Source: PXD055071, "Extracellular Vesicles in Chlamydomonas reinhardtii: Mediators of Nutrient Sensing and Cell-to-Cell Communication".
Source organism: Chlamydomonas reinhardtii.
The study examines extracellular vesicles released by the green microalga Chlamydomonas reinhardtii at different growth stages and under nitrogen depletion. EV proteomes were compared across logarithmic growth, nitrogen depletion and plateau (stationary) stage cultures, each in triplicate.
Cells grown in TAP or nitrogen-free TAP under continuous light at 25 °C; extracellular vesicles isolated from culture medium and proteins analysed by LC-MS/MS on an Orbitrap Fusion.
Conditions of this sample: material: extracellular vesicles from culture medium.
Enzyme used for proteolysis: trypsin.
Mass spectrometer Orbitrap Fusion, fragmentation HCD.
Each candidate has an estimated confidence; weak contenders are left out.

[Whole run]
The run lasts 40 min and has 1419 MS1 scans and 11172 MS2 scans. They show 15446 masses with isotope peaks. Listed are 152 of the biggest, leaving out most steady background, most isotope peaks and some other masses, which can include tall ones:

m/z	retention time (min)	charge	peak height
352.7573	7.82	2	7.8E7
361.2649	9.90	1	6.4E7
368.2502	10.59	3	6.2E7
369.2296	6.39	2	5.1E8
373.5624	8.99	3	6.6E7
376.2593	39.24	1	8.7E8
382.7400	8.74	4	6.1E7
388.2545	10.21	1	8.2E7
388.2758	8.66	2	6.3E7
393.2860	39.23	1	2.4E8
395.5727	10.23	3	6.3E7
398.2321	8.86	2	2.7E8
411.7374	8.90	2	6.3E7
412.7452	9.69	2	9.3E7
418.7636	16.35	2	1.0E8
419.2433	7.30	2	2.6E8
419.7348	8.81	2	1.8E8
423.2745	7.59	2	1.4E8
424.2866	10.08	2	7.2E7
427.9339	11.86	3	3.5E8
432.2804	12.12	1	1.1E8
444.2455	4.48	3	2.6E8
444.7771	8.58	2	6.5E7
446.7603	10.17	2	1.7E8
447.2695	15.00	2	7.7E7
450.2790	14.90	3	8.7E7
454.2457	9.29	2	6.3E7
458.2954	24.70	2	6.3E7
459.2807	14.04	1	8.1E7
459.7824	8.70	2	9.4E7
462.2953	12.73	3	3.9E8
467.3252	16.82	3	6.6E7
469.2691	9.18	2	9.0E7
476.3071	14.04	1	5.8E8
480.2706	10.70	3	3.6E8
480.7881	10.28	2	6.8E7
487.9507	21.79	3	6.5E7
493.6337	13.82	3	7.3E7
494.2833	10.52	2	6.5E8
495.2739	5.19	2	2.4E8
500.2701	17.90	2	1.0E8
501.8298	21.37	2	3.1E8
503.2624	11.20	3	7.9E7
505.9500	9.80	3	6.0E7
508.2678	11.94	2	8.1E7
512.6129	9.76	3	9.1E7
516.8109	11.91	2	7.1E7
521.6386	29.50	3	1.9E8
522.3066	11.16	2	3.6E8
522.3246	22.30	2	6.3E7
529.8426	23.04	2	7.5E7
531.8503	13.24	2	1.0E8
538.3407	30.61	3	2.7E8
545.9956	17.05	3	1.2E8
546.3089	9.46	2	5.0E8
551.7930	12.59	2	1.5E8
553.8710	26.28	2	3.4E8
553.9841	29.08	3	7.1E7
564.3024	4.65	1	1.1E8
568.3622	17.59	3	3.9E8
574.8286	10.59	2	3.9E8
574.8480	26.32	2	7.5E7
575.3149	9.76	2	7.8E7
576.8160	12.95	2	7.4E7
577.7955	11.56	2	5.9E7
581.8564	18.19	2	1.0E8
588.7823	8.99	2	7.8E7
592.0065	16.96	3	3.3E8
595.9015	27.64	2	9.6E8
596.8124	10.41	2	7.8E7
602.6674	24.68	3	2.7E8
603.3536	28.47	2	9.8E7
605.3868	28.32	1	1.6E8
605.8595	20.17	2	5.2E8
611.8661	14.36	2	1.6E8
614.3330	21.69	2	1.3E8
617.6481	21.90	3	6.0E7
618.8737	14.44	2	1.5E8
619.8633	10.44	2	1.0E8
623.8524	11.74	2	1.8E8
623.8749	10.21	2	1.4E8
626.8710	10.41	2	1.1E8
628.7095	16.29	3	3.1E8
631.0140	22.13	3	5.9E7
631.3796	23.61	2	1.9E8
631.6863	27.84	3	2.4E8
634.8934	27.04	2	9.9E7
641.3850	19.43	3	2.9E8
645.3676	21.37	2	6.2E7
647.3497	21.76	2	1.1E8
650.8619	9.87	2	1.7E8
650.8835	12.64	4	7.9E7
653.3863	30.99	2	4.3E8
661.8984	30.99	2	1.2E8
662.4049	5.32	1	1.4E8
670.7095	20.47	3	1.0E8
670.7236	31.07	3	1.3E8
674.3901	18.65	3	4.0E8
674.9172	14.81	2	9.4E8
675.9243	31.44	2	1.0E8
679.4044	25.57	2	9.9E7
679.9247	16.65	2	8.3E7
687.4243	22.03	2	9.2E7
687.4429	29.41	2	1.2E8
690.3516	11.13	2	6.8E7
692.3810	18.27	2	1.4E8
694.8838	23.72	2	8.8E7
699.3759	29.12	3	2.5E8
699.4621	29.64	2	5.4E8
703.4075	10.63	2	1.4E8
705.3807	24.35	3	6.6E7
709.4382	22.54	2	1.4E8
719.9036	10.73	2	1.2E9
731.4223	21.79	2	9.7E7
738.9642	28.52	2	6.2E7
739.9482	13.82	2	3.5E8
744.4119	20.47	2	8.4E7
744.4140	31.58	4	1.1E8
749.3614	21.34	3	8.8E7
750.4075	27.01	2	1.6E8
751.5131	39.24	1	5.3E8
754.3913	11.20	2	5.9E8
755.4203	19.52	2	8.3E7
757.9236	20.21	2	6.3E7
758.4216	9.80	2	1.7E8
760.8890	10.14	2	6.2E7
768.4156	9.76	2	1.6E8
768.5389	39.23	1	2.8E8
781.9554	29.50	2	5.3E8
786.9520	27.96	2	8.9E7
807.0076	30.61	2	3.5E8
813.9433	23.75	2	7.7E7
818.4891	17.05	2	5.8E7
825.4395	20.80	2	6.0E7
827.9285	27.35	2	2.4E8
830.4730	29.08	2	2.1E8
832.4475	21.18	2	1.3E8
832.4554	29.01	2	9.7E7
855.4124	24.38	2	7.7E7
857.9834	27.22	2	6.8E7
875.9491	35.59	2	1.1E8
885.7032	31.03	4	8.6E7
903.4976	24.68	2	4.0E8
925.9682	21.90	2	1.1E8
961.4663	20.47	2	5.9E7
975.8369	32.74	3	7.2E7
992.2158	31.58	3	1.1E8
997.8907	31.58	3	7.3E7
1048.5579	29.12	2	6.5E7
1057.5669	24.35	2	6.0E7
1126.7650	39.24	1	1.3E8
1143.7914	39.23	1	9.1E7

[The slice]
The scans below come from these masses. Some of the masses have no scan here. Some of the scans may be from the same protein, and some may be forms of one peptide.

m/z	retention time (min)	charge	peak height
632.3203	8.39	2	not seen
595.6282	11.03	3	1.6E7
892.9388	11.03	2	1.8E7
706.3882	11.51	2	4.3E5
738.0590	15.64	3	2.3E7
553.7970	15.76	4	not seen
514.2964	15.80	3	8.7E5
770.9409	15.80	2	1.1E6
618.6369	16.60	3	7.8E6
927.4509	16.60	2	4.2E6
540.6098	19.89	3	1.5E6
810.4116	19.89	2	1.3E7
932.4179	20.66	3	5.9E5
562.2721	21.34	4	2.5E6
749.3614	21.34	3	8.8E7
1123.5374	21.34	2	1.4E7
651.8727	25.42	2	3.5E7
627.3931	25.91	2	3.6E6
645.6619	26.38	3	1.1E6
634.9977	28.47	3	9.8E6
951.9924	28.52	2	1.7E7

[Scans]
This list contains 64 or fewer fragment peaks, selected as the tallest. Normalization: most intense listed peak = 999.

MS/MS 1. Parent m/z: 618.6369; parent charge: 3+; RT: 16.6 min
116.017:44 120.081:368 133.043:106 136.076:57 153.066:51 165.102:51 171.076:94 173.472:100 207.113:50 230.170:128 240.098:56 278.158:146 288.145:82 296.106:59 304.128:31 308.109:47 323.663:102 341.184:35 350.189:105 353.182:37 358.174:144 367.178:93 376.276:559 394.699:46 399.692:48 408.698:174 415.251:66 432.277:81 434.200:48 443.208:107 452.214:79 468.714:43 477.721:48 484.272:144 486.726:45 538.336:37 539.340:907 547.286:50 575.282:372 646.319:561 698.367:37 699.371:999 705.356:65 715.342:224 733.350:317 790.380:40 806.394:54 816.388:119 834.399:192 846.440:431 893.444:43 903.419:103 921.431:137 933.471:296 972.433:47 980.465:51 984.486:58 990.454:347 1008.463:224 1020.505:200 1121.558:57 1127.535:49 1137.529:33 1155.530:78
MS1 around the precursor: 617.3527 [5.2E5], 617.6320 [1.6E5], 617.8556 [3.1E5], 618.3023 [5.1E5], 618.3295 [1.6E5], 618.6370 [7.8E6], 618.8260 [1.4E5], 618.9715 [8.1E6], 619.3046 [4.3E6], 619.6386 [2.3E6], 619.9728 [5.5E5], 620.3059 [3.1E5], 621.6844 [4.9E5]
Top candidate: (tmt)-AGGC(cam)ASTSSFC(cam)YK(tmt) [0.99]
Source protein: Pherophorin domain-containing protein (CHLRE_10g451752v5, A0A2K3DB82)
Ions assigned:
| m/z | ion |
|---|---|
| 120.081 | imm. F |
| 133.043 | imm. C(cam) |
| 136.076 | imm. Y |
| 230.170 | cleaved tag |
| 308.109 | int FC(cam) |
| 350.189 | y3^2 |
| 376.276 | y1 |
| 415.251 | b3 |
| 539.340 | y2 |
| 547.286 | a4 |
| 575.282 | b4 |
| 646.319 | b5 |
| 699.371 | y3 |
| 705.356 | a6 |
| 715.342 | b6-18 |
| 733.350 | b6 |
| 816.388 | b7-18 |
| 834.399 | b7 |
| 846.440 | y4 |
| 903.419 | b8-18 |
| 921.431 | b8 |
| 933.471 | y5 |
| 980.465 | a9 |
| 990.454 | b9-18 |
| 1008.463 | b9 |
| 1020.505 | y6 |
| 1121.558 | y7 |
| 1127.535 | a10 |
| 1137.529 | b10-18 |
| 1155.530 | b10 |

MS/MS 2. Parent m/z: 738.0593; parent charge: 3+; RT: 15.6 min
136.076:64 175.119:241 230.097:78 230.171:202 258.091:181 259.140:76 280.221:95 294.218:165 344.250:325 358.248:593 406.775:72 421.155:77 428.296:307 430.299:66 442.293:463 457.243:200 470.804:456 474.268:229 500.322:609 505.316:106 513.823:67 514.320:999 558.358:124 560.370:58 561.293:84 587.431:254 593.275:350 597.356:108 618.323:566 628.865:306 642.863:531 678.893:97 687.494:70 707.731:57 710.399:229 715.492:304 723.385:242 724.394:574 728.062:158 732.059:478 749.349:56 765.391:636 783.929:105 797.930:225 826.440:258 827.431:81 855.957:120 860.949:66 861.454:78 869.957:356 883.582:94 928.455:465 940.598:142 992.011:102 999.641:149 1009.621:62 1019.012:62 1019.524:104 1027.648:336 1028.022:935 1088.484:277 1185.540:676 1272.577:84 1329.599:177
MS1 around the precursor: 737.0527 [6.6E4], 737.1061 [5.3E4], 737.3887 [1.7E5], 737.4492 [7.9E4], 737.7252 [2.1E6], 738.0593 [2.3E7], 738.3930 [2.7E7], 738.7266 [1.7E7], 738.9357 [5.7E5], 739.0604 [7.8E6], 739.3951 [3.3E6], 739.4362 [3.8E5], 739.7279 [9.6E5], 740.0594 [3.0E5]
Top candidate: (tmt)-K(tmt)QPAGSPC(cam)YFGSPTTR [0.99]
Source protein: Pherophorin domain-containing protein (CHLRE_02g094450v5, A0A2K3E1H8)
Ions assigned:
| m/z | ion |
|---|---|
| 136.076 | imm. Y |
| 175.119 | y1 |
| 230.097 | int PC(cam)-28 |
| 230.171 | cleaved tag |
| 258.091 | int PC(cam) |
| 259.140 | y2-17 |
| 294.218 | b1^2 |
| 358.248 | b2^2 |
| 406.775 | b3^2 |
| 421.155 | int PC(cam)Y |
| 442.293 | b4^2 |
| 457.243 | y4-17 |
| 470.804 | b5^2 |
| 474.268 | y4 |
| 505.316 | b6-18^2 |
| 514.320 | b6^2 |
| 587.431 | b1 |
| 593.275 | y10^2 |
| 618.323 | y6 |
| 642.863 | b8^2 |
| 687.494 | a2 |
| 715.492 | b2 |
| 724.394 | b9^2 |
| 732.059 | prec-18^3 |
| 749.349 | y14^2 |
| 765.391 | y7 |
| 797.930 | b10^2 |
| 826.440 | b11^2 |
| 860.949 | b12-18^2 |
| 861.454 | b12-18^2 iso1 |
| 869.957 | b12^2 |
| 883.582 | b4 |
| 928.455 | y8 |
| 940.598 | b5 |
| 1009.621 | b6-18 |
| 1019.524 | b15^2 |
| 1088.484 | y9 |
| 1185.540 | y10 |
| 1272.577 | y11 |
| 1329.599 | y12 |

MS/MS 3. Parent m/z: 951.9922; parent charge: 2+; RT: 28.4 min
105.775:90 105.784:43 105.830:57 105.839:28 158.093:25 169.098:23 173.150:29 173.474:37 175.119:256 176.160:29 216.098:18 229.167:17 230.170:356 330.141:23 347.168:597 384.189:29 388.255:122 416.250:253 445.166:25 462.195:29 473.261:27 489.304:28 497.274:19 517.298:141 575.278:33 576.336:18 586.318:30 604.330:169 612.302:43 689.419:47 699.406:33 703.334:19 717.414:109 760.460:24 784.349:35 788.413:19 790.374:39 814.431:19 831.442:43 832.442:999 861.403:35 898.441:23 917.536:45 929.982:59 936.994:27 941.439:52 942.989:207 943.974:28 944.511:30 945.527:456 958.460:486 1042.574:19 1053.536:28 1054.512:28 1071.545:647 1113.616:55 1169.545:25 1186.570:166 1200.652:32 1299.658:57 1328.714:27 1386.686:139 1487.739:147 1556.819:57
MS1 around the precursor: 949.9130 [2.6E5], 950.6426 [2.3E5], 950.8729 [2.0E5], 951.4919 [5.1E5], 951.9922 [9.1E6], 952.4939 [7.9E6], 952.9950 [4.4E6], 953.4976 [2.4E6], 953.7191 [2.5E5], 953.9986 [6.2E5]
Top candidate: (tmt)-WTSIDIPASQLDGDR [0.99]
Source protein: Pherophorin domain-containing protein (CHLRE_02g094450v5, A0A2K3E1H8)
Ions assigned:
| m/z | ion |
|---|---|
| 158.093 | y1-17 |
| 169.098 | int PA |
| 175.119 | y1 |
| 216.098 | int SQ |
| 230.170 | cleaved tag |
| 330.141 | y3-17 |
| 347.168 | y3 |
| 384.189 | int PASQ |
| 388.255 | a1 |
| 416.250 | b1 |
| 445.166 | y4-17 |
| 462.195 | y4 |
| 489.304 | a2 |
| 497.274 | int PASQL |
| 517.298 | b2 |
| 575.278 | y5 |
| 576.336 | a3 |
| 586.318 | b3-18 |
| 604.330 | b3 |
| 612.302 | int PASQLD |
| 689.419 | a4 |
| 699.406 | b4-18 |
| 703.334 | y6 |
| 717.414 | b4 |
| 790.374 | y7 |
| 814.431 | b5-18 |
| 832.442 | b5 |
| 861.403 | y8 |
| 917.536 | a6 |
| 941.439 | y9-17 |
| 942.989 | prec-18^2 |
| 945.527 | b6 |
| 958.460 | y9 |
| 1042.574 | b7 |
| 1053.536 | y10-18 |
| 1054.512 | y10-17 |
| 1071.545 | y10 |
| 1113.616 | b8 |
| 1169.545 | y11-17 |
| 1186.570 | y11 |
| 1200.652 | b9 |
| 1299.658 | y12 |
| 1328.714 | b10 |
| 1386.686 | y13 |
| 1487.739 | y14 |
| 1556.819 | b12 |

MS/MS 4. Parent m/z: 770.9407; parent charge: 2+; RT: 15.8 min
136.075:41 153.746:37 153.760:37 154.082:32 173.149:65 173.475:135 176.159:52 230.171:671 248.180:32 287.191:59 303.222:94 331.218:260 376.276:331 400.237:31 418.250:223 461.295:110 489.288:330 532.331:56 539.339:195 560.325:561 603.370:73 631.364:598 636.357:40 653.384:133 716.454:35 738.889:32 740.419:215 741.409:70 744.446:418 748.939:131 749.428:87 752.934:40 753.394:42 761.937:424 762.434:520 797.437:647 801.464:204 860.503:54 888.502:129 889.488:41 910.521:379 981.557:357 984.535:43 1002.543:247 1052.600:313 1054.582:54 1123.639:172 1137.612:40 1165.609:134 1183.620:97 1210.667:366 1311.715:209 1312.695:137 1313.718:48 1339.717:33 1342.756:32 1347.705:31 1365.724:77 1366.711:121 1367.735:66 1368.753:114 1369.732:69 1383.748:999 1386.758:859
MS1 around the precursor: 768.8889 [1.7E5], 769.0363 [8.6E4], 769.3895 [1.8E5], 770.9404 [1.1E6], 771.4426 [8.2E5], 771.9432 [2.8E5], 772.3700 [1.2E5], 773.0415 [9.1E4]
Top candidate: (tmt)-TSAAALGSNYK(tmt) [0.99]
Source protein: V-type proton ATPase subunit C (CHLRE_06g250250v5, A8HYU2)
Ions assigned:
| m/z | ion |
|---|---|
| 136.075 | imm. Y |
| 230.171 | cleaved tag |
| 303.222 | a1 |
| 331.218 | b1 |
| 376.276 | y1 |
| 400.237 | b2-18 |
| 418.250 | b2 |
| 461.295 | a3 |
| 489.288 | b3 |
| 532.331 | a4 |
| 539.339 | y2 |
| 560.325 | b4 |
| 603.370 | a5 |
| 631.364 | b5 |
| 636.357 | y3-17 |
| 653.384 | y3 |
| 716.454 | a6 |
| 740.419 | y4 |
| 744.446 | b6 |
| 761.937 | prec-18^2 |
| 762.434 | prec-17^2 |
| 797.437 | y5 |
| 801.464 | b7 |
| 860.503 | a8 |
| 888.502 | b8 |
| 910.521 | y6 |
| 981.557 | y7 |
| 984.535 | b9-18 |
| 1002.543 | b9 |
| 1052.600 | y8 |
| 1123.639 | y9 |
| 1137.612 | a10 |
| 1165.609 | b10 |
| 1210.667 | y10 |

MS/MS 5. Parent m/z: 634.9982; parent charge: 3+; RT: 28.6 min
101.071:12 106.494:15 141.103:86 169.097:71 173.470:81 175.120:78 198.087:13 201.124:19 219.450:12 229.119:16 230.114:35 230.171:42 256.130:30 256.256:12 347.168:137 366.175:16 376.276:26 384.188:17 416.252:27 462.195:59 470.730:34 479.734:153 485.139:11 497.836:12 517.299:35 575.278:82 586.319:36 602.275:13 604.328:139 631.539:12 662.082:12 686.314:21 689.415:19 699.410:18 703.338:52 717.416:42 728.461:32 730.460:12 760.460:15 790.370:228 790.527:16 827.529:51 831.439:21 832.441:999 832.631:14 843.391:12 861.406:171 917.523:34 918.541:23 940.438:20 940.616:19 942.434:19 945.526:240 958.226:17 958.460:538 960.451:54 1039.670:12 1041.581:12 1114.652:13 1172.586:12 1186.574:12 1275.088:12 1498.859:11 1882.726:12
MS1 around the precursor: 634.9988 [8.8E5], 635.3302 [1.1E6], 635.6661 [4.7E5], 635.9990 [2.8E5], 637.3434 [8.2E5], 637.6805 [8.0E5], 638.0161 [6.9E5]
Same neutral mass as scan 3, at another charge and at about the same time. Recurring here: that scan's y3, y4, y5, y6, y7, y8, y9 and y11.
Top candidate: (tmt)-WTSIDIPASQLDGDR [0.99]
Source protein: Pherophorin domain-containing protein (CHLRE_02g094450v5, A0A2K3E1H8)
Ions assigned:
| m/z | ion |
|---|---|
| 101.071 | imm. Q |
| 141.103 | int PA-28 |
| 169.097 | int PA |
| 175.120 | y1 |
| 201.124 | int SI |
| 229.119 | int ID |
| 230.171 | cleaved tag |
| 256.130 | int PAS |
| 347.168 | y3 |
| 384.188 | int PASQ |
| 416.252 | b1 |
| 462.195 | y4 |
| 470.730 | y9-18^2 |
| 479.734 | y9^2 |
| 517.299 | b2 |
| 575.278 | y5 |
| 586.319 | b3-18 |
| 604.328 | b3 |
| 686.314 | y6-17 |
| 689.415 | a4 |
| 699.410 | b4-18 |
| 703.338 | y6 |
| 717.416 | b4 |
| 790.370 | y7 |
| 832.441 | b5 |
| 843.391 | y8-18 |
| 861.406 | y8 |
| 945.526 | b6 |
| 958.460 | y9 |
| 1186.574 | y11 |

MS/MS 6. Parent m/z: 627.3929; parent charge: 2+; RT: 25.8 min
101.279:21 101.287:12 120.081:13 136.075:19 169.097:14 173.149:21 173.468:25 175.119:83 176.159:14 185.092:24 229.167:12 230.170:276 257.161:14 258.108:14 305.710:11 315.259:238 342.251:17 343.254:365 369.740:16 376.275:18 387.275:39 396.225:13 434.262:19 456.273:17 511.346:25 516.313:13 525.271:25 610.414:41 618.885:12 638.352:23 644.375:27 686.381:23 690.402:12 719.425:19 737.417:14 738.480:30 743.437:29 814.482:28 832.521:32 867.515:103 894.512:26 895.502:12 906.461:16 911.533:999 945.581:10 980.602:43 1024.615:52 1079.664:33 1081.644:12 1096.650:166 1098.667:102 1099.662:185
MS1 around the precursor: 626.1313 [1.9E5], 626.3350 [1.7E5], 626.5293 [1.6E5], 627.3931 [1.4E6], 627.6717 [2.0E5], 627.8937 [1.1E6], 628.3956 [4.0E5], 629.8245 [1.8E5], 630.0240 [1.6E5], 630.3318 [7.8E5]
Top candidate: (tmt)-IPAVQEIVR [0.99]
Source protein: Uncharacterized protein (CHLRE_06g250100v5, A8HYV3)
Ions assigned:
| m/z | ion |
|---|---|
| 169.097 | int PA |
| 175.119 | y1 |
| 230.170 | cleaved tag |
| 257.161 | y2-17 |
| 258.108 | int QE |
| 315.259 | a1 |
| 343.254 | b1 |
| 387.275 | y3 |
| 396.225 | int PAVQ |
| 456.273 | y8^2 |
| 511.346 | b3 |
| 516.313 | y4 |
| 525.271 | int PAVQE |
| 610.414 | b4 |
| 618.885 | prec-17^2 |
| 638.352 | int PAVQEI |
| 644.375 | y5 |
| 738.480 | b5 |
| 743.437 | y6 |
| 814.482 | y7 |
| 867.515 | b6 |
| 894.512 | y8-17 |
| 911.533 | y8 |
| 980.602 | b7 |
| 1079.664 | b8 |

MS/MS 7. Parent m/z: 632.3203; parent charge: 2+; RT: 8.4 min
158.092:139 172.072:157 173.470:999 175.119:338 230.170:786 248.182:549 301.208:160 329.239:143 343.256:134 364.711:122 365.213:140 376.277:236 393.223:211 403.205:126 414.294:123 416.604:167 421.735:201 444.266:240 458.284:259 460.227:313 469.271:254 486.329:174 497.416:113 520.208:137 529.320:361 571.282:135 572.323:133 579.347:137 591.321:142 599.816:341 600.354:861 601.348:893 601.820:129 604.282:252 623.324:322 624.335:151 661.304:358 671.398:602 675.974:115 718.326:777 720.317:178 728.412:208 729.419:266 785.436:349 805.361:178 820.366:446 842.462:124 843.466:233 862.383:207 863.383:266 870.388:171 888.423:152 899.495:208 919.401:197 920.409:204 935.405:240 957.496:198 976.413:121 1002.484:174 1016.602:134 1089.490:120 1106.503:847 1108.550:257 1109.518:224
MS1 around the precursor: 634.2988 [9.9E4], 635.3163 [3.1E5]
Top candidate: (tmt)-VDAGVC(cam)GNSR [0.99]
Source protein: Pherophorin domain-containing protein (CHLRE_02g094450v5, A0A2K3E1H8)
Ions assigned:
| m/z | ion |
|---|---|
| 158.092 | y1-17 |
| 175.119 | y1 |
| 230.170 | cleaved tag |
| 329.239 | b1 |
| 444.266 | b2 |
| 572.323 | b4 |
| 623.324 | prec-18^2 |
| 671.398 | b5 |
| 820.366 | y8 |
| 935.405 | y9 |
| 1002.484 | b8 |

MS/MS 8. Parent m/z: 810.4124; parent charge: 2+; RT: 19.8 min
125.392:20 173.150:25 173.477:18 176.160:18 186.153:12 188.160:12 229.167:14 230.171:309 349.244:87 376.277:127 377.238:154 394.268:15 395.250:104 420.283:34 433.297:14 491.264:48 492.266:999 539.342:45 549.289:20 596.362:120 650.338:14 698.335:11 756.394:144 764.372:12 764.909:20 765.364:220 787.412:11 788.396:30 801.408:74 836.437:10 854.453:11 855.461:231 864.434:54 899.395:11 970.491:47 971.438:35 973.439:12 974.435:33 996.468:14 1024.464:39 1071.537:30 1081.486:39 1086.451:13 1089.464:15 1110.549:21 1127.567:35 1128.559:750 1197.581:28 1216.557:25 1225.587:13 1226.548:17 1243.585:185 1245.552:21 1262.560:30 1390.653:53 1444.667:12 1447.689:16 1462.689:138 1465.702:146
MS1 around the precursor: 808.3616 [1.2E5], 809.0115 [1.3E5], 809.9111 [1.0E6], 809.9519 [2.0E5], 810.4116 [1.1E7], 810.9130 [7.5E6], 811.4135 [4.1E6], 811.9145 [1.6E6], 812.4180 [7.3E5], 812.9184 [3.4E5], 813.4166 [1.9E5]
Top candidate: (tmt)-FN(deam)GTDVC(cam)GYK(tmt) [0.99]
Source protein: Pherophorin domain-containing protein (CHLRE_11g468359v5, A0A2K3D849)
Ions assigned:
| m/z | ion |
|---|---|
| 230.171 | cleaved tag |
| 349.244 | a1 |
| 376.277 | y1 |
| 377.238 | b1 |
| 492.266 | b2 |
| 539.342 | y2 |
| 549.289 | b3 |
| 596.362 | y3 |
| 650.338 | b4 |
| 756.394 | y4 |
| 765.364 | b5 |
| 801.408 | prec-18^2 |
| 836.437 | a6 |
| 855.461 | y5 |
| 864.434 | b6 |
| 970.491 | y6 |
| 996.468 | a7 |
| 1024.464 | b7 |
| 1071.537 | y7 |
| 1081.486 | b8 |
| 1110.549 | y8-18 |
| 1128.559 | y8 |
| 1226.548 | b9-18 |
| 1243.585 | y9 |

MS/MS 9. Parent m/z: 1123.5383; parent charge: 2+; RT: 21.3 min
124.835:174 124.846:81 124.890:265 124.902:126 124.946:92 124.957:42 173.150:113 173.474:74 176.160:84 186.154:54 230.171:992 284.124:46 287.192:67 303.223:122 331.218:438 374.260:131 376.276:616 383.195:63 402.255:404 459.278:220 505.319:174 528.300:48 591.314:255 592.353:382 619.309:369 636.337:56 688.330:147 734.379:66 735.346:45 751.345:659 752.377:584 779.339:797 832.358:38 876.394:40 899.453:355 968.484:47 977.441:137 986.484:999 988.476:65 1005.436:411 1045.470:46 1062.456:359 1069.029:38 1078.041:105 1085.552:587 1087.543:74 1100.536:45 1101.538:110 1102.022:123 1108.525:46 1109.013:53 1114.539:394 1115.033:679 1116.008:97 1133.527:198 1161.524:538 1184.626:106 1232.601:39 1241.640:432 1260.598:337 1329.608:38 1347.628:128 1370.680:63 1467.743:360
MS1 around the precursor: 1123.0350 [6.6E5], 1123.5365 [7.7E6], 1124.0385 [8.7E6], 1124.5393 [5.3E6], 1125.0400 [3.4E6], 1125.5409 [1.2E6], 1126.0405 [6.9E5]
Top candidate: (tmt)-TAGC(cam)C(cam)PEGVVSFC(cam)SEK(tmt) [0.99]
Source protein: Pherophorin domain-containing protein (CHLRE_11g468359v5, A0A2K3D849)
Ions assigned:
| m/z | ion |
|---|---|
| 230.171 | cleaved tag |
| 284.124 | int PEG |
| 303.223 | a1 |
| 331.218 | b1 |
| 374.260 | a2 |
| 376.276 | y1 |
| 383.195 | int PEGV |
| 402.255 | b2 |
| 459.278 | b3 |
| 505.319 | y2 |
| 591.314 | a4 |
| 592.353 | y3 |
| 619.309 | b4 |
| 734.379 | y11^2 |
| 751.345 | a5 |
| 752.377 | y4 |
| 779.339 | b5 |
| 876.394 | b6 |
| 899.453 | y5 |
| 977.441 | a7 |
| 986.484 | y6 |
| 1005.436 | b7 |
| 1062.456 | b8 |
| 1085.552 | y7 |
| 1114.539 | prec-18^2 |
| 1115.033 | prec-17^2 |
| 1133.527 | a9 |
| 1161.524 | b9 |
| 1184.626 | y8 |
| 1232.601 | a10 |
| 1241.640 | y9 |
| 1260.598 | b10 |
| 1329.608 | b11-18 |
| 1347.628 | b11 |
| 1370.680 | y10 |
| 1467.743 | y11 |

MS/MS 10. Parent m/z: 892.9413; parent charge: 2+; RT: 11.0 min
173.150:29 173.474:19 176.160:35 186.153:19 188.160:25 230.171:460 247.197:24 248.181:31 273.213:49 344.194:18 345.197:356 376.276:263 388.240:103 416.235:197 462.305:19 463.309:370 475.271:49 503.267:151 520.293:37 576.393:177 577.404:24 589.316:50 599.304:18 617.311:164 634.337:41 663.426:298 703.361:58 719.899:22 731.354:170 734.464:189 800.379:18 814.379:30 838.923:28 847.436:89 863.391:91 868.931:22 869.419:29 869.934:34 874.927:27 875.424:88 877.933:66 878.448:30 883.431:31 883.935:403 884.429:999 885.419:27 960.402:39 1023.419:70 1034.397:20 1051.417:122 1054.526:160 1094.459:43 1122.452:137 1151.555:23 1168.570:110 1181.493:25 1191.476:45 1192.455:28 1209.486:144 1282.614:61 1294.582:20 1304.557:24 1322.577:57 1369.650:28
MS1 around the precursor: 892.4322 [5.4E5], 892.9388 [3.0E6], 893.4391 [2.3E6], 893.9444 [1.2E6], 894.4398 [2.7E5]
Top candidate: (tmt)-DASNNC(cam)C(cam)ASLSK(tmt) [0.99]
Source protein: Pherophorin domain-containing protein (CHLRE_02g094450v5, A0A2K3E1H8)
Ions assigned:
| m/z | ion |
|---|---|
| 230.171 | cleaved tag |
| 345.197 | b1 |
| 376.276 | y1 |
| 388.240 | a2 |
| 416.235 | b2 |
| 463.309 | y2 |
| 475.271 | a3 |
| 503.267 | b3 |
| 576.393 | y3 |
| 589.316 | a4 |
| 599.304 | b4-18 |
| 617.311 | b4 |
| 663.426 | y4 |
| 703.361 | a5 |
| 731.354 | b5 |
| 734.464 | y5 |
| 883.935 | prec-18^2 |
| 884.429 | prec-17^2 |
| 1023.419 | a7 |
| 1034.397 | b7-17 |
| 1051.417 | b7 |
| 1054.526 | y7 |
| 1094.459 | a8 |
| 1122.452 | b8 |
| 1168.570 | y8 |
| 1181.493 | a9 |
| 1191.476 | b9-18 |
| 1192.455 | b9-17 |
| 1209.486 | b9 |
| 1282.614 | y9 |
| 1294.582 | a10 |
| 1304.557 | b10-18 |
| 1322.577 | b10 |
| 1369.650 | y10 |

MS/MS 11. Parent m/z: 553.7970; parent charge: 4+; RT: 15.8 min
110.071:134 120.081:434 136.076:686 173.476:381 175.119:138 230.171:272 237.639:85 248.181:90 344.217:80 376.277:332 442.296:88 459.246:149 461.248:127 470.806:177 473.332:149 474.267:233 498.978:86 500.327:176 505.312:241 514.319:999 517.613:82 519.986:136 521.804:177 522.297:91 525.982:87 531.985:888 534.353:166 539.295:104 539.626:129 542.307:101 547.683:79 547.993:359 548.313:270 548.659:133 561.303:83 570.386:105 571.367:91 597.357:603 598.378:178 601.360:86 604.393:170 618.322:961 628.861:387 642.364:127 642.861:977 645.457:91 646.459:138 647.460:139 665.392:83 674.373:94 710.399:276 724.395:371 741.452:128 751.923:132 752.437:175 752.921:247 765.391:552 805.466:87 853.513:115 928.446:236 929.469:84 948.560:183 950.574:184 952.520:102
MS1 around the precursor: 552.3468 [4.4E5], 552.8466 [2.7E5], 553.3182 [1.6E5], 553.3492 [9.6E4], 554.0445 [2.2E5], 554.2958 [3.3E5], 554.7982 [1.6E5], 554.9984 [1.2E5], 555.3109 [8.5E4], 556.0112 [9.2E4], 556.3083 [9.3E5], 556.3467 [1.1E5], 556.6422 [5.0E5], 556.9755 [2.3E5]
The same neutral mass as scan 2, in a different charge state and at about the same time. Recurring here: scan 2's b6^2, b8^2, b9^2, y1, y4, y6, y7 and y8.
Top candidate: (tmt)-K(tmt)QPAGSPC(cam)YFGSPTTR [0.99]
Source protein: Pherophorin domain-containing protein (CHLRE_02g094450v5, A0A2K3E1H8)
Ions assigned:
| m/z | ion |
|---|---|
| 120.081 | imm. F |
| 136.076 | imm. Y |
| 175.119 | y1 |
| 230.171 | cleaved tag |
| 237.639 | y4^2 |
| 442.296 | b4^2 |
| 470.806 | b5^2 |
| 474.267 | y4 |
| 505.312 | b6-18^2 |
| 514.319 | b6^2 |
| 561.303 | y5 |
| 618.322 | y6 |
| 642.861 | b8^2 |
| 724.395 | b9^2 |
| 765.391 | y7 |
| 928.446 | y8 |

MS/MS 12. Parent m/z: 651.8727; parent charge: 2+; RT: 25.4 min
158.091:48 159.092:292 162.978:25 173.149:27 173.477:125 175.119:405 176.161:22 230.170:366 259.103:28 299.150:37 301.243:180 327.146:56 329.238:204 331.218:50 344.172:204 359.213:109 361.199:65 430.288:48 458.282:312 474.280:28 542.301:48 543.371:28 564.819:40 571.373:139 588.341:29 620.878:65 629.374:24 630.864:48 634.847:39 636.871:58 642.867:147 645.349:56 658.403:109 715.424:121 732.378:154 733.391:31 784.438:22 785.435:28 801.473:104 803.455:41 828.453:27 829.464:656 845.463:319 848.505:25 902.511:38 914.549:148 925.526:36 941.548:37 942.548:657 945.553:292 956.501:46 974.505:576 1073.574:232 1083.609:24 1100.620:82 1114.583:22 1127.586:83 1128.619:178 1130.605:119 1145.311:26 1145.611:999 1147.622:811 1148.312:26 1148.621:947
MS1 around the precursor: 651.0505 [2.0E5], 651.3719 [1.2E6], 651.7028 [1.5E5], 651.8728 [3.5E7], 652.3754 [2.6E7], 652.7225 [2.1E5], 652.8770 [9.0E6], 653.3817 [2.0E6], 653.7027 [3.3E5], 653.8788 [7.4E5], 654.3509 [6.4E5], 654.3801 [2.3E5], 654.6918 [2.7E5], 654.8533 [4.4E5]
Top candidate: (tmt)-VEISGNLWR [0.99]
Source protein: Pherophorin domain-containing protein (CHLRE_10g451752v5, A0A2K3DB82)
Ions assigned:
| m/z | ion |
|---|---|
| 158.091 | y1-17 |
| 159.092 | imm. W |
| 175.119 | y1 |
| 230.170 | cleaved tag |
| 259.103 | int SGN |
| 301.243 | a1 |
| 329.238 | b1 |
| 344.172 | y2-17 |
| 361.199 | y2 |
| 430.288 | a2 |
| 458.282 | b2 |
| 474.280 | y3 |
| 543.371 | a3 |
| 571.373 | b3 |
| 642.867 | prec-18^2 |
| 645.349 | y5 |
| 658.403 | b4 |
| 715.424 | b5 |
| 732.378 | y6 |
| 801.473 | a6 |
| 829.464 | b6 |
| 845.463 | y7 |
| 914.549 | a7 |
| 925.526 | b7-17 |
| 942.548 | b7 |
| 956.501 | y8-18 |
| 974.505 | y8 |
| 1128.619 | b8 |

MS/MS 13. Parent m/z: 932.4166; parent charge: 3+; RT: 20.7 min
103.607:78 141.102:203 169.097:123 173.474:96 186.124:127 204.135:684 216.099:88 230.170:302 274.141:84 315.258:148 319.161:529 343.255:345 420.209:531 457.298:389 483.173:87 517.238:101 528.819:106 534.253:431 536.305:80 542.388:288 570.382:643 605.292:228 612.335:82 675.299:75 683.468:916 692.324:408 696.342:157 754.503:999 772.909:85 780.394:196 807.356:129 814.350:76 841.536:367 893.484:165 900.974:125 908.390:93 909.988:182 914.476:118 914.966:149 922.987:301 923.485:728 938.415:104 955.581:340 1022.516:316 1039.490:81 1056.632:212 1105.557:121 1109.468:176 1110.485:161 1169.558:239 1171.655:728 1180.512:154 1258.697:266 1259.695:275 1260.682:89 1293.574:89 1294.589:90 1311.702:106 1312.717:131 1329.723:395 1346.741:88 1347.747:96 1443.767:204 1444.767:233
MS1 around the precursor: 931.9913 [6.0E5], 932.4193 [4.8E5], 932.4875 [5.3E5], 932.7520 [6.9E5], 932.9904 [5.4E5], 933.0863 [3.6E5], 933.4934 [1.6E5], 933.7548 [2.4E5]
Top candidate: (tmt)-IC(cam)YNIEM(ox)PGC(cam)SDATNQC(cam)C(cam)K(tmt) [0.90]
Source protein: Pherophorin domain-containing protein (CHLRE_11g468359v5, A0A2K3D849)
Ions assigned:
| m/z | ion |
|---|---|
| 230.170 | cleaved tag |
| 315.258 | a1 |
| 343.255 | b1 |
| 536.305 | y2 |
| 696.342 | y3 |
| 780.394 | b4 |
| 893.484 | b5 |
| 1022.516 | b6 |
| 1039.490 | y6 |
| 1105.557 | b7-64 |
| 1169.558 | b7 |
| 1294.589 | y9-18 |

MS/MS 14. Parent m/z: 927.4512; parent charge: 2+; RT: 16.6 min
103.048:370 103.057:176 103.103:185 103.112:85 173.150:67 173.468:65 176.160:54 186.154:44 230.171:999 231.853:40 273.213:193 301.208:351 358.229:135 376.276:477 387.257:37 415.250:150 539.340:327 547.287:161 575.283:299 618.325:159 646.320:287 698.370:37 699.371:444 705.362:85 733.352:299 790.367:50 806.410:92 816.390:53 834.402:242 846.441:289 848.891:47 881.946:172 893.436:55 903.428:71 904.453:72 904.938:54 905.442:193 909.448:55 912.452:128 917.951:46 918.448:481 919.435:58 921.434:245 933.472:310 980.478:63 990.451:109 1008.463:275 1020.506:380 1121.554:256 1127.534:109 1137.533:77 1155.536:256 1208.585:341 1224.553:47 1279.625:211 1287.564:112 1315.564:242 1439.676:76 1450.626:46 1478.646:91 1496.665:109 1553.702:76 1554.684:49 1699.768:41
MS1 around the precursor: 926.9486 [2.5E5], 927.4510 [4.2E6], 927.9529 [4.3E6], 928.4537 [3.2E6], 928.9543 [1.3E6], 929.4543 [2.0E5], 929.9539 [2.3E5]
Same neutral mass as scan 1, in a different charge state and at about the same time. The peaks in common include that scan's b10, y1, y2, y3, y4, y5, y6 and y7.
Top candidate: (tmt)-AGGC(cam)ASTSSFC(cam)YK(tmt) [0.99]
Source protein: Pherophorin domain-containing protein (CHLRE_10g451752v5, A0A2K3DB82)
Ions assigned:
| m/z | ion |
|---|---|
| 230.171 | cleaved tag |
| 273.213 | a1 |
| 301.208 | b1 |
| 358.229 | b2 |
| 376.276 | y1 |
| 387.257 | a3 |
| 415.250 | b3 |
| 539.340 | y2 |
| 547.287 | a4 |
| 575.283 | b4 |
| 618.325 | a5 |
| 646.320 | b5 |
| 699.371 | y3 |
| 705.362 | a6 |
| 733.352 | b6 |
| 806.410 | a7 |
| 816.390 | b7-18 |
| 834.402 | b7 |
| 846.441 | y4 |
| 893.436 | a8 |
| 903.428 | b8-18 |
| 918.448 | prec-18^2 |
| 921.434 | b8 |
| 933.472 | y5 |
| 990.451 | b9-18 |
| 1008.463 | b9 |
| 1020.506 | y6 |
| 1121.554 | y7 |
| 1127.534 | a10 |
| 1137.533 | b10-18 |
| 1155.536 | b10 |
| 1208.585 | y8 |
| 1279.625 | y9 |
| 1287.564 | a11 |
| 1315.564 | b11 |
| 1496.665 | y11 |
| 1553.702 | y12 |

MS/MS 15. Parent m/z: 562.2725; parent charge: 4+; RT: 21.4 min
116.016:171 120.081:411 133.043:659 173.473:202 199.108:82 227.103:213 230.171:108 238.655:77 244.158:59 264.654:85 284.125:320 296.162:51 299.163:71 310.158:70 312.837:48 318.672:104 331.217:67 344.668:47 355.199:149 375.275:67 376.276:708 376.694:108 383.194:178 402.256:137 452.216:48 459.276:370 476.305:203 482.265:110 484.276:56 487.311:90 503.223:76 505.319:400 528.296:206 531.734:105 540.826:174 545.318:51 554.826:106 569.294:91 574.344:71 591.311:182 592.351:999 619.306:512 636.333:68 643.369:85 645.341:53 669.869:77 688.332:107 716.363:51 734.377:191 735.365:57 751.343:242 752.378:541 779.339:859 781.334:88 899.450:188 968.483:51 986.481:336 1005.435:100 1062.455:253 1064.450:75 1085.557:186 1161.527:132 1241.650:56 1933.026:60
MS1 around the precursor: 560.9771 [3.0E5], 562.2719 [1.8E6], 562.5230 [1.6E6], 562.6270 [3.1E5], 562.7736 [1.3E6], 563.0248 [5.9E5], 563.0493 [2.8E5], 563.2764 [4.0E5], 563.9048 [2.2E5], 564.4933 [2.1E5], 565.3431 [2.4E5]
The same neutral mass as scan 9, in a different charge state and at about the same time. Shared peaks include that scan's y2, y3, y4, y5, y6, y7, y9 and y11^2.
Top candidate: (tmt)-TAGC(cam)C(cam)PEGVVSFC(cam)SEK(tmt) [0.99]
Source protein: Pherophorin domain-containing protein (CHLRE_11g468359v5, A0A2K3D849)
Ions assigned:
| m/z | ion |
|---|---|
| 120.081 | imm. F |
| 133.043 | imm. C(cam) |
| 199.108 | int PE-28 |
| 227.103 | int PE |
| 230.171 | cleaved tag |
| 244.158 | y2-18^2 |
| 284.125 | int PEG |
| 331.217 | b1 |
| 376.276 | y1 |
| 376.694 | y4^2 |
| 383.194 | int PEGV |
| 402.256 | b2 |
| 459.276 | b3 |
| 482.265 | int PEGVV |
| 487.311 | y2-18 |
| 505.319 | y2 |
| 569.294 | int PEGVVS |
| 574.344 | y3-18 |
| 591.311 | a4 |
| 592.351 | y3 |
| 619.306 | b4 |
| 734.377 | y11^2 |
| 735.365 | y4-17 |
| 751.343 | a5 |
| 752.378 | y4 |
| 779.339 | b5 |
| 899.450 | y5 |
| 968.483 | y6-18 |
| 986.481 | y6 |
| 1005.435 | b7 |
| 1062.455 | b8 |
| 1085.557 | y7 |
| 1161.527 | b9 |
| 1241.650 | y9 |

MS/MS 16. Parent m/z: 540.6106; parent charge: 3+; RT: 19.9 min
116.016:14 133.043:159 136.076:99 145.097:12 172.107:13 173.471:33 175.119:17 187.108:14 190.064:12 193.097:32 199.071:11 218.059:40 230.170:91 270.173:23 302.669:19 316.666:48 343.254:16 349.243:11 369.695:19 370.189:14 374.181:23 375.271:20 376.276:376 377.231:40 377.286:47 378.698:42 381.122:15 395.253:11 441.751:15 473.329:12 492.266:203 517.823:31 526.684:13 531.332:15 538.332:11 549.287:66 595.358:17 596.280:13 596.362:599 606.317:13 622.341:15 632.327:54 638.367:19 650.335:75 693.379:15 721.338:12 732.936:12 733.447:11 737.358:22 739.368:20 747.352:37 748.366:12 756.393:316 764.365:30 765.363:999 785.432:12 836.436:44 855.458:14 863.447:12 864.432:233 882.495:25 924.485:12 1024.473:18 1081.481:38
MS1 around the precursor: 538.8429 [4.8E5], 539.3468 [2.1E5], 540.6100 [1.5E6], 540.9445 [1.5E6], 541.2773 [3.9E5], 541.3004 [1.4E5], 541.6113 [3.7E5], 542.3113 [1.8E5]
Same neutral mass as scan 8, in a different charge state and at about the same time. Shared peaks include that scan's b4, b5, b6, b8, y1, y3, y4 and y5.
Top candidate: (tmt)-FN(deam)GTDVC(cam)GYK(tmt) [0.99]
Source protein: Pherophorin domain-containing protein (CHLRE_11g468359v5, A0A2K3D849)
Ions assigned:
| m/z | ion |
|---|---|
| 133.043 | imm. C(cam) |
| 136.076 | imm. Y |
| 190.064 | int C(cam)G-28 |
| 218.059 | int C(cam)G |
| 230.170 | cleaved tag |
| 270.173 | y2^2 |
| 349.243 | a1 |
| 370.189 | y4-17^2 |
| 376.276 | y1 |
| 378.698 | y4^2 |
| 381.122 | int C(cam)GY |
| 492.266 | b2 |
| 549.287 | b3 |
| 596.362 | y3 |
| 622.341 | a4 |
| 632.327 | b4-18 |
| 650.335 | b4 |
| 739.368 | y4-17 |
| 747.352 | b5-18 |
| 756.393 | y4 |
| 765.363 | b5 |
| 836.436 | a6 |
| 855.458 | y5 |
| 864.432 | b6 |
| 1081.481 | b8 |

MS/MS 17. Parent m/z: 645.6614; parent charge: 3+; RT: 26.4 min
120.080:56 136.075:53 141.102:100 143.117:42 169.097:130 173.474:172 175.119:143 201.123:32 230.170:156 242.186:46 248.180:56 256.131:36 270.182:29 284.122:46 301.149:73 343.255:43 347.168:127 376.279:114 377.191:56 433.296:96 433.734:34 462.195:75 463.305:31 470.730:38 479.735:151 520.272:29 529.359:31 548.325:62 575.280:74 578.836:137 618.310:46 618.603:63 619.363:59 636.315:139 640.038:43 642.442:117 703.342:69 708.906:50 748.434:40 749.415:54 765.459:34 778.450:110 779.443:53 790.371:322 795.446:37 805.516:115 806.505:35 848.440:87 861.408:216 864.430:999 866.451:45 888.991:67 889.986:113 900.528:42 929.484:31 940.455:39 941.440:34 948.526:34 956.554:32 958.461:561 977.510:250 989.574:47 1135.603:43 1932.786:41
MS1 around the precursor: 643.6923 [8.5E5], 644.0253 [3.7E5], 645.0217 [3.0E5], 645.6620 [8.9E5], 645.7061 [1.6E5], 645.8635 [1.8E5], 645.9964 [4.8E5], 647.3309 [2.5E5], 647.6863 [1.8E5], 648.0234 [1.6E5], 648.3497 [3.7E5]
Relative to scan 5, the neutral mass is about 31.99 Da heavier. Shared peaks include that scan's y3, y4, y5, y6, y7, y8, y9 and y9^2. Moved by the same mass: scan 5's b3 to 636.315, b5 to 864.430, b6 to 977.510.
Top candidate: (tmt)-W(diox)TSIDIPASQLDGDR [0.85]
Source protein: Pherophorin domain-containing protein (CHLRE_02g094450v5, A0A2K3E1H8)
Ions assigned:
| m/z | ion |
|---|---|
| 141.102 | int PA-28 |
| 169.097 | int PA |
| 175.119 | y1 |
| 201.123 | int SI |
| 230.170 | cleaved tag |
| 256.131 | int PAS |
| 347.168 | y3 |
| 462.195 | y4 |
| 470.730 | y9-18^2 |
| 479.735 | y9^2 |
| 575.280 | y5 |
| 618.310 | b3-18 |
| 636.315 | b3 |
| 703.342 | y6 |
| 790.371 | y7 |
| 861.408 | y8 |
| 864.430 | b5 |
| 940.455 | y9-18 |
| 941.440 | y9-17 |
| 958.461 | y9 |
| 977.510 | b6 |

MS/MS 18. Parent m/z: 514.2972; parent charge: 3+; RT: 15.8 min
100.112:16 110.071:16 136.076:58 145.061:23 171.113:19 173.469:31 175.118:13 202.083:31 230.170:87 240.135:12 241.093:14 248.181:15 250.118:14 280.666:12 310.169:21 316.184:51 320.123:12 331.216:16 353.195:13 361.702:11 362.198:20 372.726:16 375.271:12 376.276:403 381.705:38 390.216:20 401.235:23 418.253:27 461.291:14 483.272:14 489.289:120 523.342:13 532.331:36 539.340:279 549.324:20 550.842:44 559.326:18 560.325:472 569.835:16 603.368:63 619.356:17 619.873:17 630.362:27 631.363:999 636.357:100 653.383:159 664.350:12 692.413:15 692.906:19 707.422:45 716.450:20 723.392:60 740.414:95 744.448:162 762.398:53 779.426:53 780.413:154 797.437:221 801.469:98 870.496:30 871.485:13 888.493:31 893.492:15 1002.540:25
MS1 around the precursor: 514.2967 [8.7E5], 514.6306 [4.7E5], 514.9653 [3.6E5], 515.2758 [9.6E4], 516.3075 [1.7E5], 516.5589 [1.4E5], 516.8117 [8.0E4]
The same neutral mass as scan 4, in a different charge state and at about the same time. The peaks in common include that scan's b7, b8, b9, y1, y2, y3, y4 and y5.
Top candidate: (tmt)-TSAAALGSNYK(tmt) [0.99]
Source protein: V-type proton ATPase subunit C (CHLRE_06g250250v5, A8HYU2)
Ions assigned:
| m/z | ion |
|---|---|
| 136.076 | imm. Y |
| 145.061 | int GS |
| 171.113 | int LG |
| 202.083 | int SN |
| 230.170 | cleaved tag |
| 331.216 | b1 |
| 361.702 | y4-18^2 |
| 362.198 | y4-17^2 |
| 376.276 | y1 |
| 390.216 | y5-18^2 |
| 418.253 | b2 |
| 461.291 | a3 |
| 489.289 | b3 |
| 532.331 | a4 |
| 539.340 | y2 |
| 560.325 | b4 |
| 603.368 | a5 |
| 631.363 | b5 |
| 636.357 | y3-17 |
| 653.383 | y3 |
| 716.450 | a6 |
| 723.392 | y4-17 |
| 740.414 | y4 |
| 744.448 | b6 |
| 779.426 | y5-18 |
| 780.413 | y5-17 |
| 797.437 | y5 |
| 801.469 | b7 |
| 870.496 | b8-18 |
| 888.493 | b8 |
| 893.492 | y6-17 |
| 1002.540 | b9 |

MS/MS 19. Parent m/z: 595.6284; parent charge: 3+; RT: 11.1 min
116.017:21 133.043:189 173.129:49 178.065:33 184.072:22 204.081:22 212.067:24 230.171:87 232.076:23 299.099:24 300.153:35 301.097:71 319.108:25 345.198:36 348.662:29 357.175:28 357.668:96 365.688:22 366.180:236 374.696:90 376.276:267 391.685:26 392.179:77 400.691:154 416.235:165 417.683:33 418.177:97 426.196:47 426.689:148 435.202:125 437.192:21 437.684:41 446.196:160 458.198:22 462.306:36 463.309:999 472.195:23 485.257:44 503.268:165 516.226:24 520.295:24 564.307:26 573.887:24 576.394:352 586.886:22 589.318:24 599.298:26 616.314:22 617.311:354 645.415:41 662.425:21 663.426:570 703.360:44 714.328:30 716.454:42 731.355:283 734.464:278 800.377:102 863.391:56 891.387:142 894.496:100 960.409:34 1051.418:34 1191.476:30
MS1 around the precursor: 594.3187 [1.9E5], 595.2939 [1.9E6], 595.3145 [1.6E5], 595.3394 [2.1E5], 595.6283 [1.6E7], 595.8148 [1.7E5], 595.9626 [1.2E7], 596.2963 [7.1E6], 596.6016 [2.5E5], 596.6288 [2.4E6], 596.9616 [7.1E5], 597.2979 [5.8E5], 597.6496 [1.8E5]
Same neutral mass as scan 10, at another charge and at about the same time. The peaks in common include that scan's b4, b5, b7, y1, y2, y3, y4 and y5.
Top candidate: (tmt)-DASNNC(cam)C(cam)ASLSK(tmt) [0.99]
Source protein: Pherophorin domain-containing protein (CHLRE_02g094450v5, A0A2K3E1H8)
Ions assigned:
| m/z | ion |
|---|---|
| 133.043 | imm. C(cam) |
| 204.081 | int C(cam)A-28 |
| 230.171 | cleaved tag |
| 232.076 | int C(cam)A |
| 301.097 | int C(cam)AS-18 |
| 319.108 | int C(cam)AS |
| 345.198 | b1 |
| 376.276 | y1 |
| 416.235 | b2 |
| 463.309 | y2 |
| 485.257 | b3-18 |
| 503.268 | b3 |
| 576.394 | y3 |
| 589.318 | a4 |
| 599.298 | b4-18 |
| 617.311 | b4 |
| 645.415 | y4-18 |
| 663.426 | y4 |
| 703.360 | a5 |
| 714.328 | b5-17 |
| 716.454 | y5-18 |
| 731.355 | b5 |
| 734.464 | y5 |
| 863.391 | a6 |
| 891.387 | b6 |
| 894.496 | y6 |
| 1051.418 | b7 |
| 1191.476 | b9-18 |

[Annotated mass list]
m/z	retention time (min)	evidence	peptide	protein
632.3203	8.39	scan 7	(tmt)-VDAGVC(cam)GNSR	Pherophorin domain-containing protein (A0A2K3E1H8)
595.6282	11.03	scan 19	(tmt)-DASNNC(cam)C(cam)ASLSK(tmt)	Pherophorin domain-containing protein (A0A2K3E1H8)
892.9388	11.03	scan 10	(tmt)-DASNNC(cam)C(cam)ASLSK(tmt)	Pherophorin domain-containing protein (A0A2K3E1H8)
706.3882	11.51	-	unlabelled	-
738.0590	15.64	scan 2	(tmt)-K(tmt)QPAGSPC(cam)YFGSPTTR	Pherophorin domain-containing protein (A0A2K3E1H8)
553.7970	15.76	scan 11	(tmt)-K(tmt)QPAGSPC(cam)YFGSPTTR	Pherophorin domain-containing protein (A0A2K3E1H8)
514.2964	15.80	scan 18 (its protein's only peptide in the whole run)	(tmt)-TSAAALGSNYK(tmt)	V-type proton ATPase subunit C (A8HYU2) (rests on one peptide)
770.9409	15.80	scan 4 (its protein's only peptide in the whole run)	(tmt)-TSAAALGSNYK(tmt)	V-type proton ATPase subunit C (A8HYU2) (rests on one peptide)
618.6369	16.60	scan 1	(tmt)-AGGC(cam)ASTSSFC(cam)YK(tmt)	Pherophorin domain-containing protein (A0A2K3DB82)
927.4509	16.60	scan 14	(tmt)-AGGC(cam)ASTSSFC(cam)YK(tmt)	Pherophorin domain-containing protein (A0A2K3DB82)
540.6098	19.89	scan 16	(tmt)-FN(deam)GTDVC(cam)GYK(tmt)	Pherophorin domain-containing protein (A0A2K3D849)
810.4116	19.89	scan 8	(tmt)-FN(deam)GTDVC(cam)GYK(tmt)	Pherophorin domain-containing protein (A0A2K3D849)
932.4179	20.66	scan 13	(tmt)-IC(cam)YNIEM(ox)PGC(cam)SDATNQC(cam)C(cam)K(tmt)	Pherophorin domain-containing protein (A0A2K3D849)
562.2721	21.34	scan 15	(tmt)-TAGC(cam)C(cam)PEGVVSFC(cam)SEK(tmt)	Pherophorin domain-containing protein (A0A2K3D849)
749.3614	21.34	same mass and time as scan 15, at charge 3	(tmt)-TAGC(cam)C(cam)PEGVVSFC(cam)SEK(tmt)	Pherophorin domain-containing protein (A0A2K3D849)
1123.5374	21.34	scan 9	(tmt)-TAGC(cam)C(cam)PEGVVSFC(cam)SEK(tmt)	Pherophorin domain-containing protein (A0A2K3D849)
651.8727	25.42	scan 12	(tmt)-VEISGNLWR	Pherophorin domain-containing protein (A0A2K3DB82)
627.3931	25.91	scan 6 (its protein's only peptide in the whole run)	(tmt)-IPAVQEIVR	Uncharacterized protein (A8HYV3) (rests on one peptide)
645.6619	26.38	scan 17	(tmt)-W(diox)TSIDIPASQLDGDR	Pherophorin domain-containing protein (A0A2K3E1H8)
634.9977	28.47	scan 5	(tmt)-WTSIDIPASQLDGDR	Pherophorin domain-containing protein (A0A2K3E1H8)
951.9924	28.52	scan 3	(tmt)-WTSIDIPASQLDGDR	Pherophorin domain-containing protein (A0A2K3E1H8)

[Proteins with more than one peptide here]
- Scans 1, 12 and 14: 2 peptides of Pherophorin domain-containing protein (CHLRE_10g451752v5, A0A2K3DB82). These scans cover residues 117-125 and 521-533 of its 553 residues.
- Scans 2, 3, 5, 7, 10, 11, 17 and 19: 4 peptides of Pherophorin domain-containing protein (CHLRE_02g094450v5, A0A2K3E1H8). These scans cover residues 74-89, 109-120, 169-183 and 679-688 of its 819 residues.
- Scans 8, 9, 13, 15 and 16: 3 peptides of Pherophorin domain-containing protein (CHLRE_11g468359v5, A0A2K3D849). These scans cover residues 79-97, 523-538 and 658-667 of its 704 residues.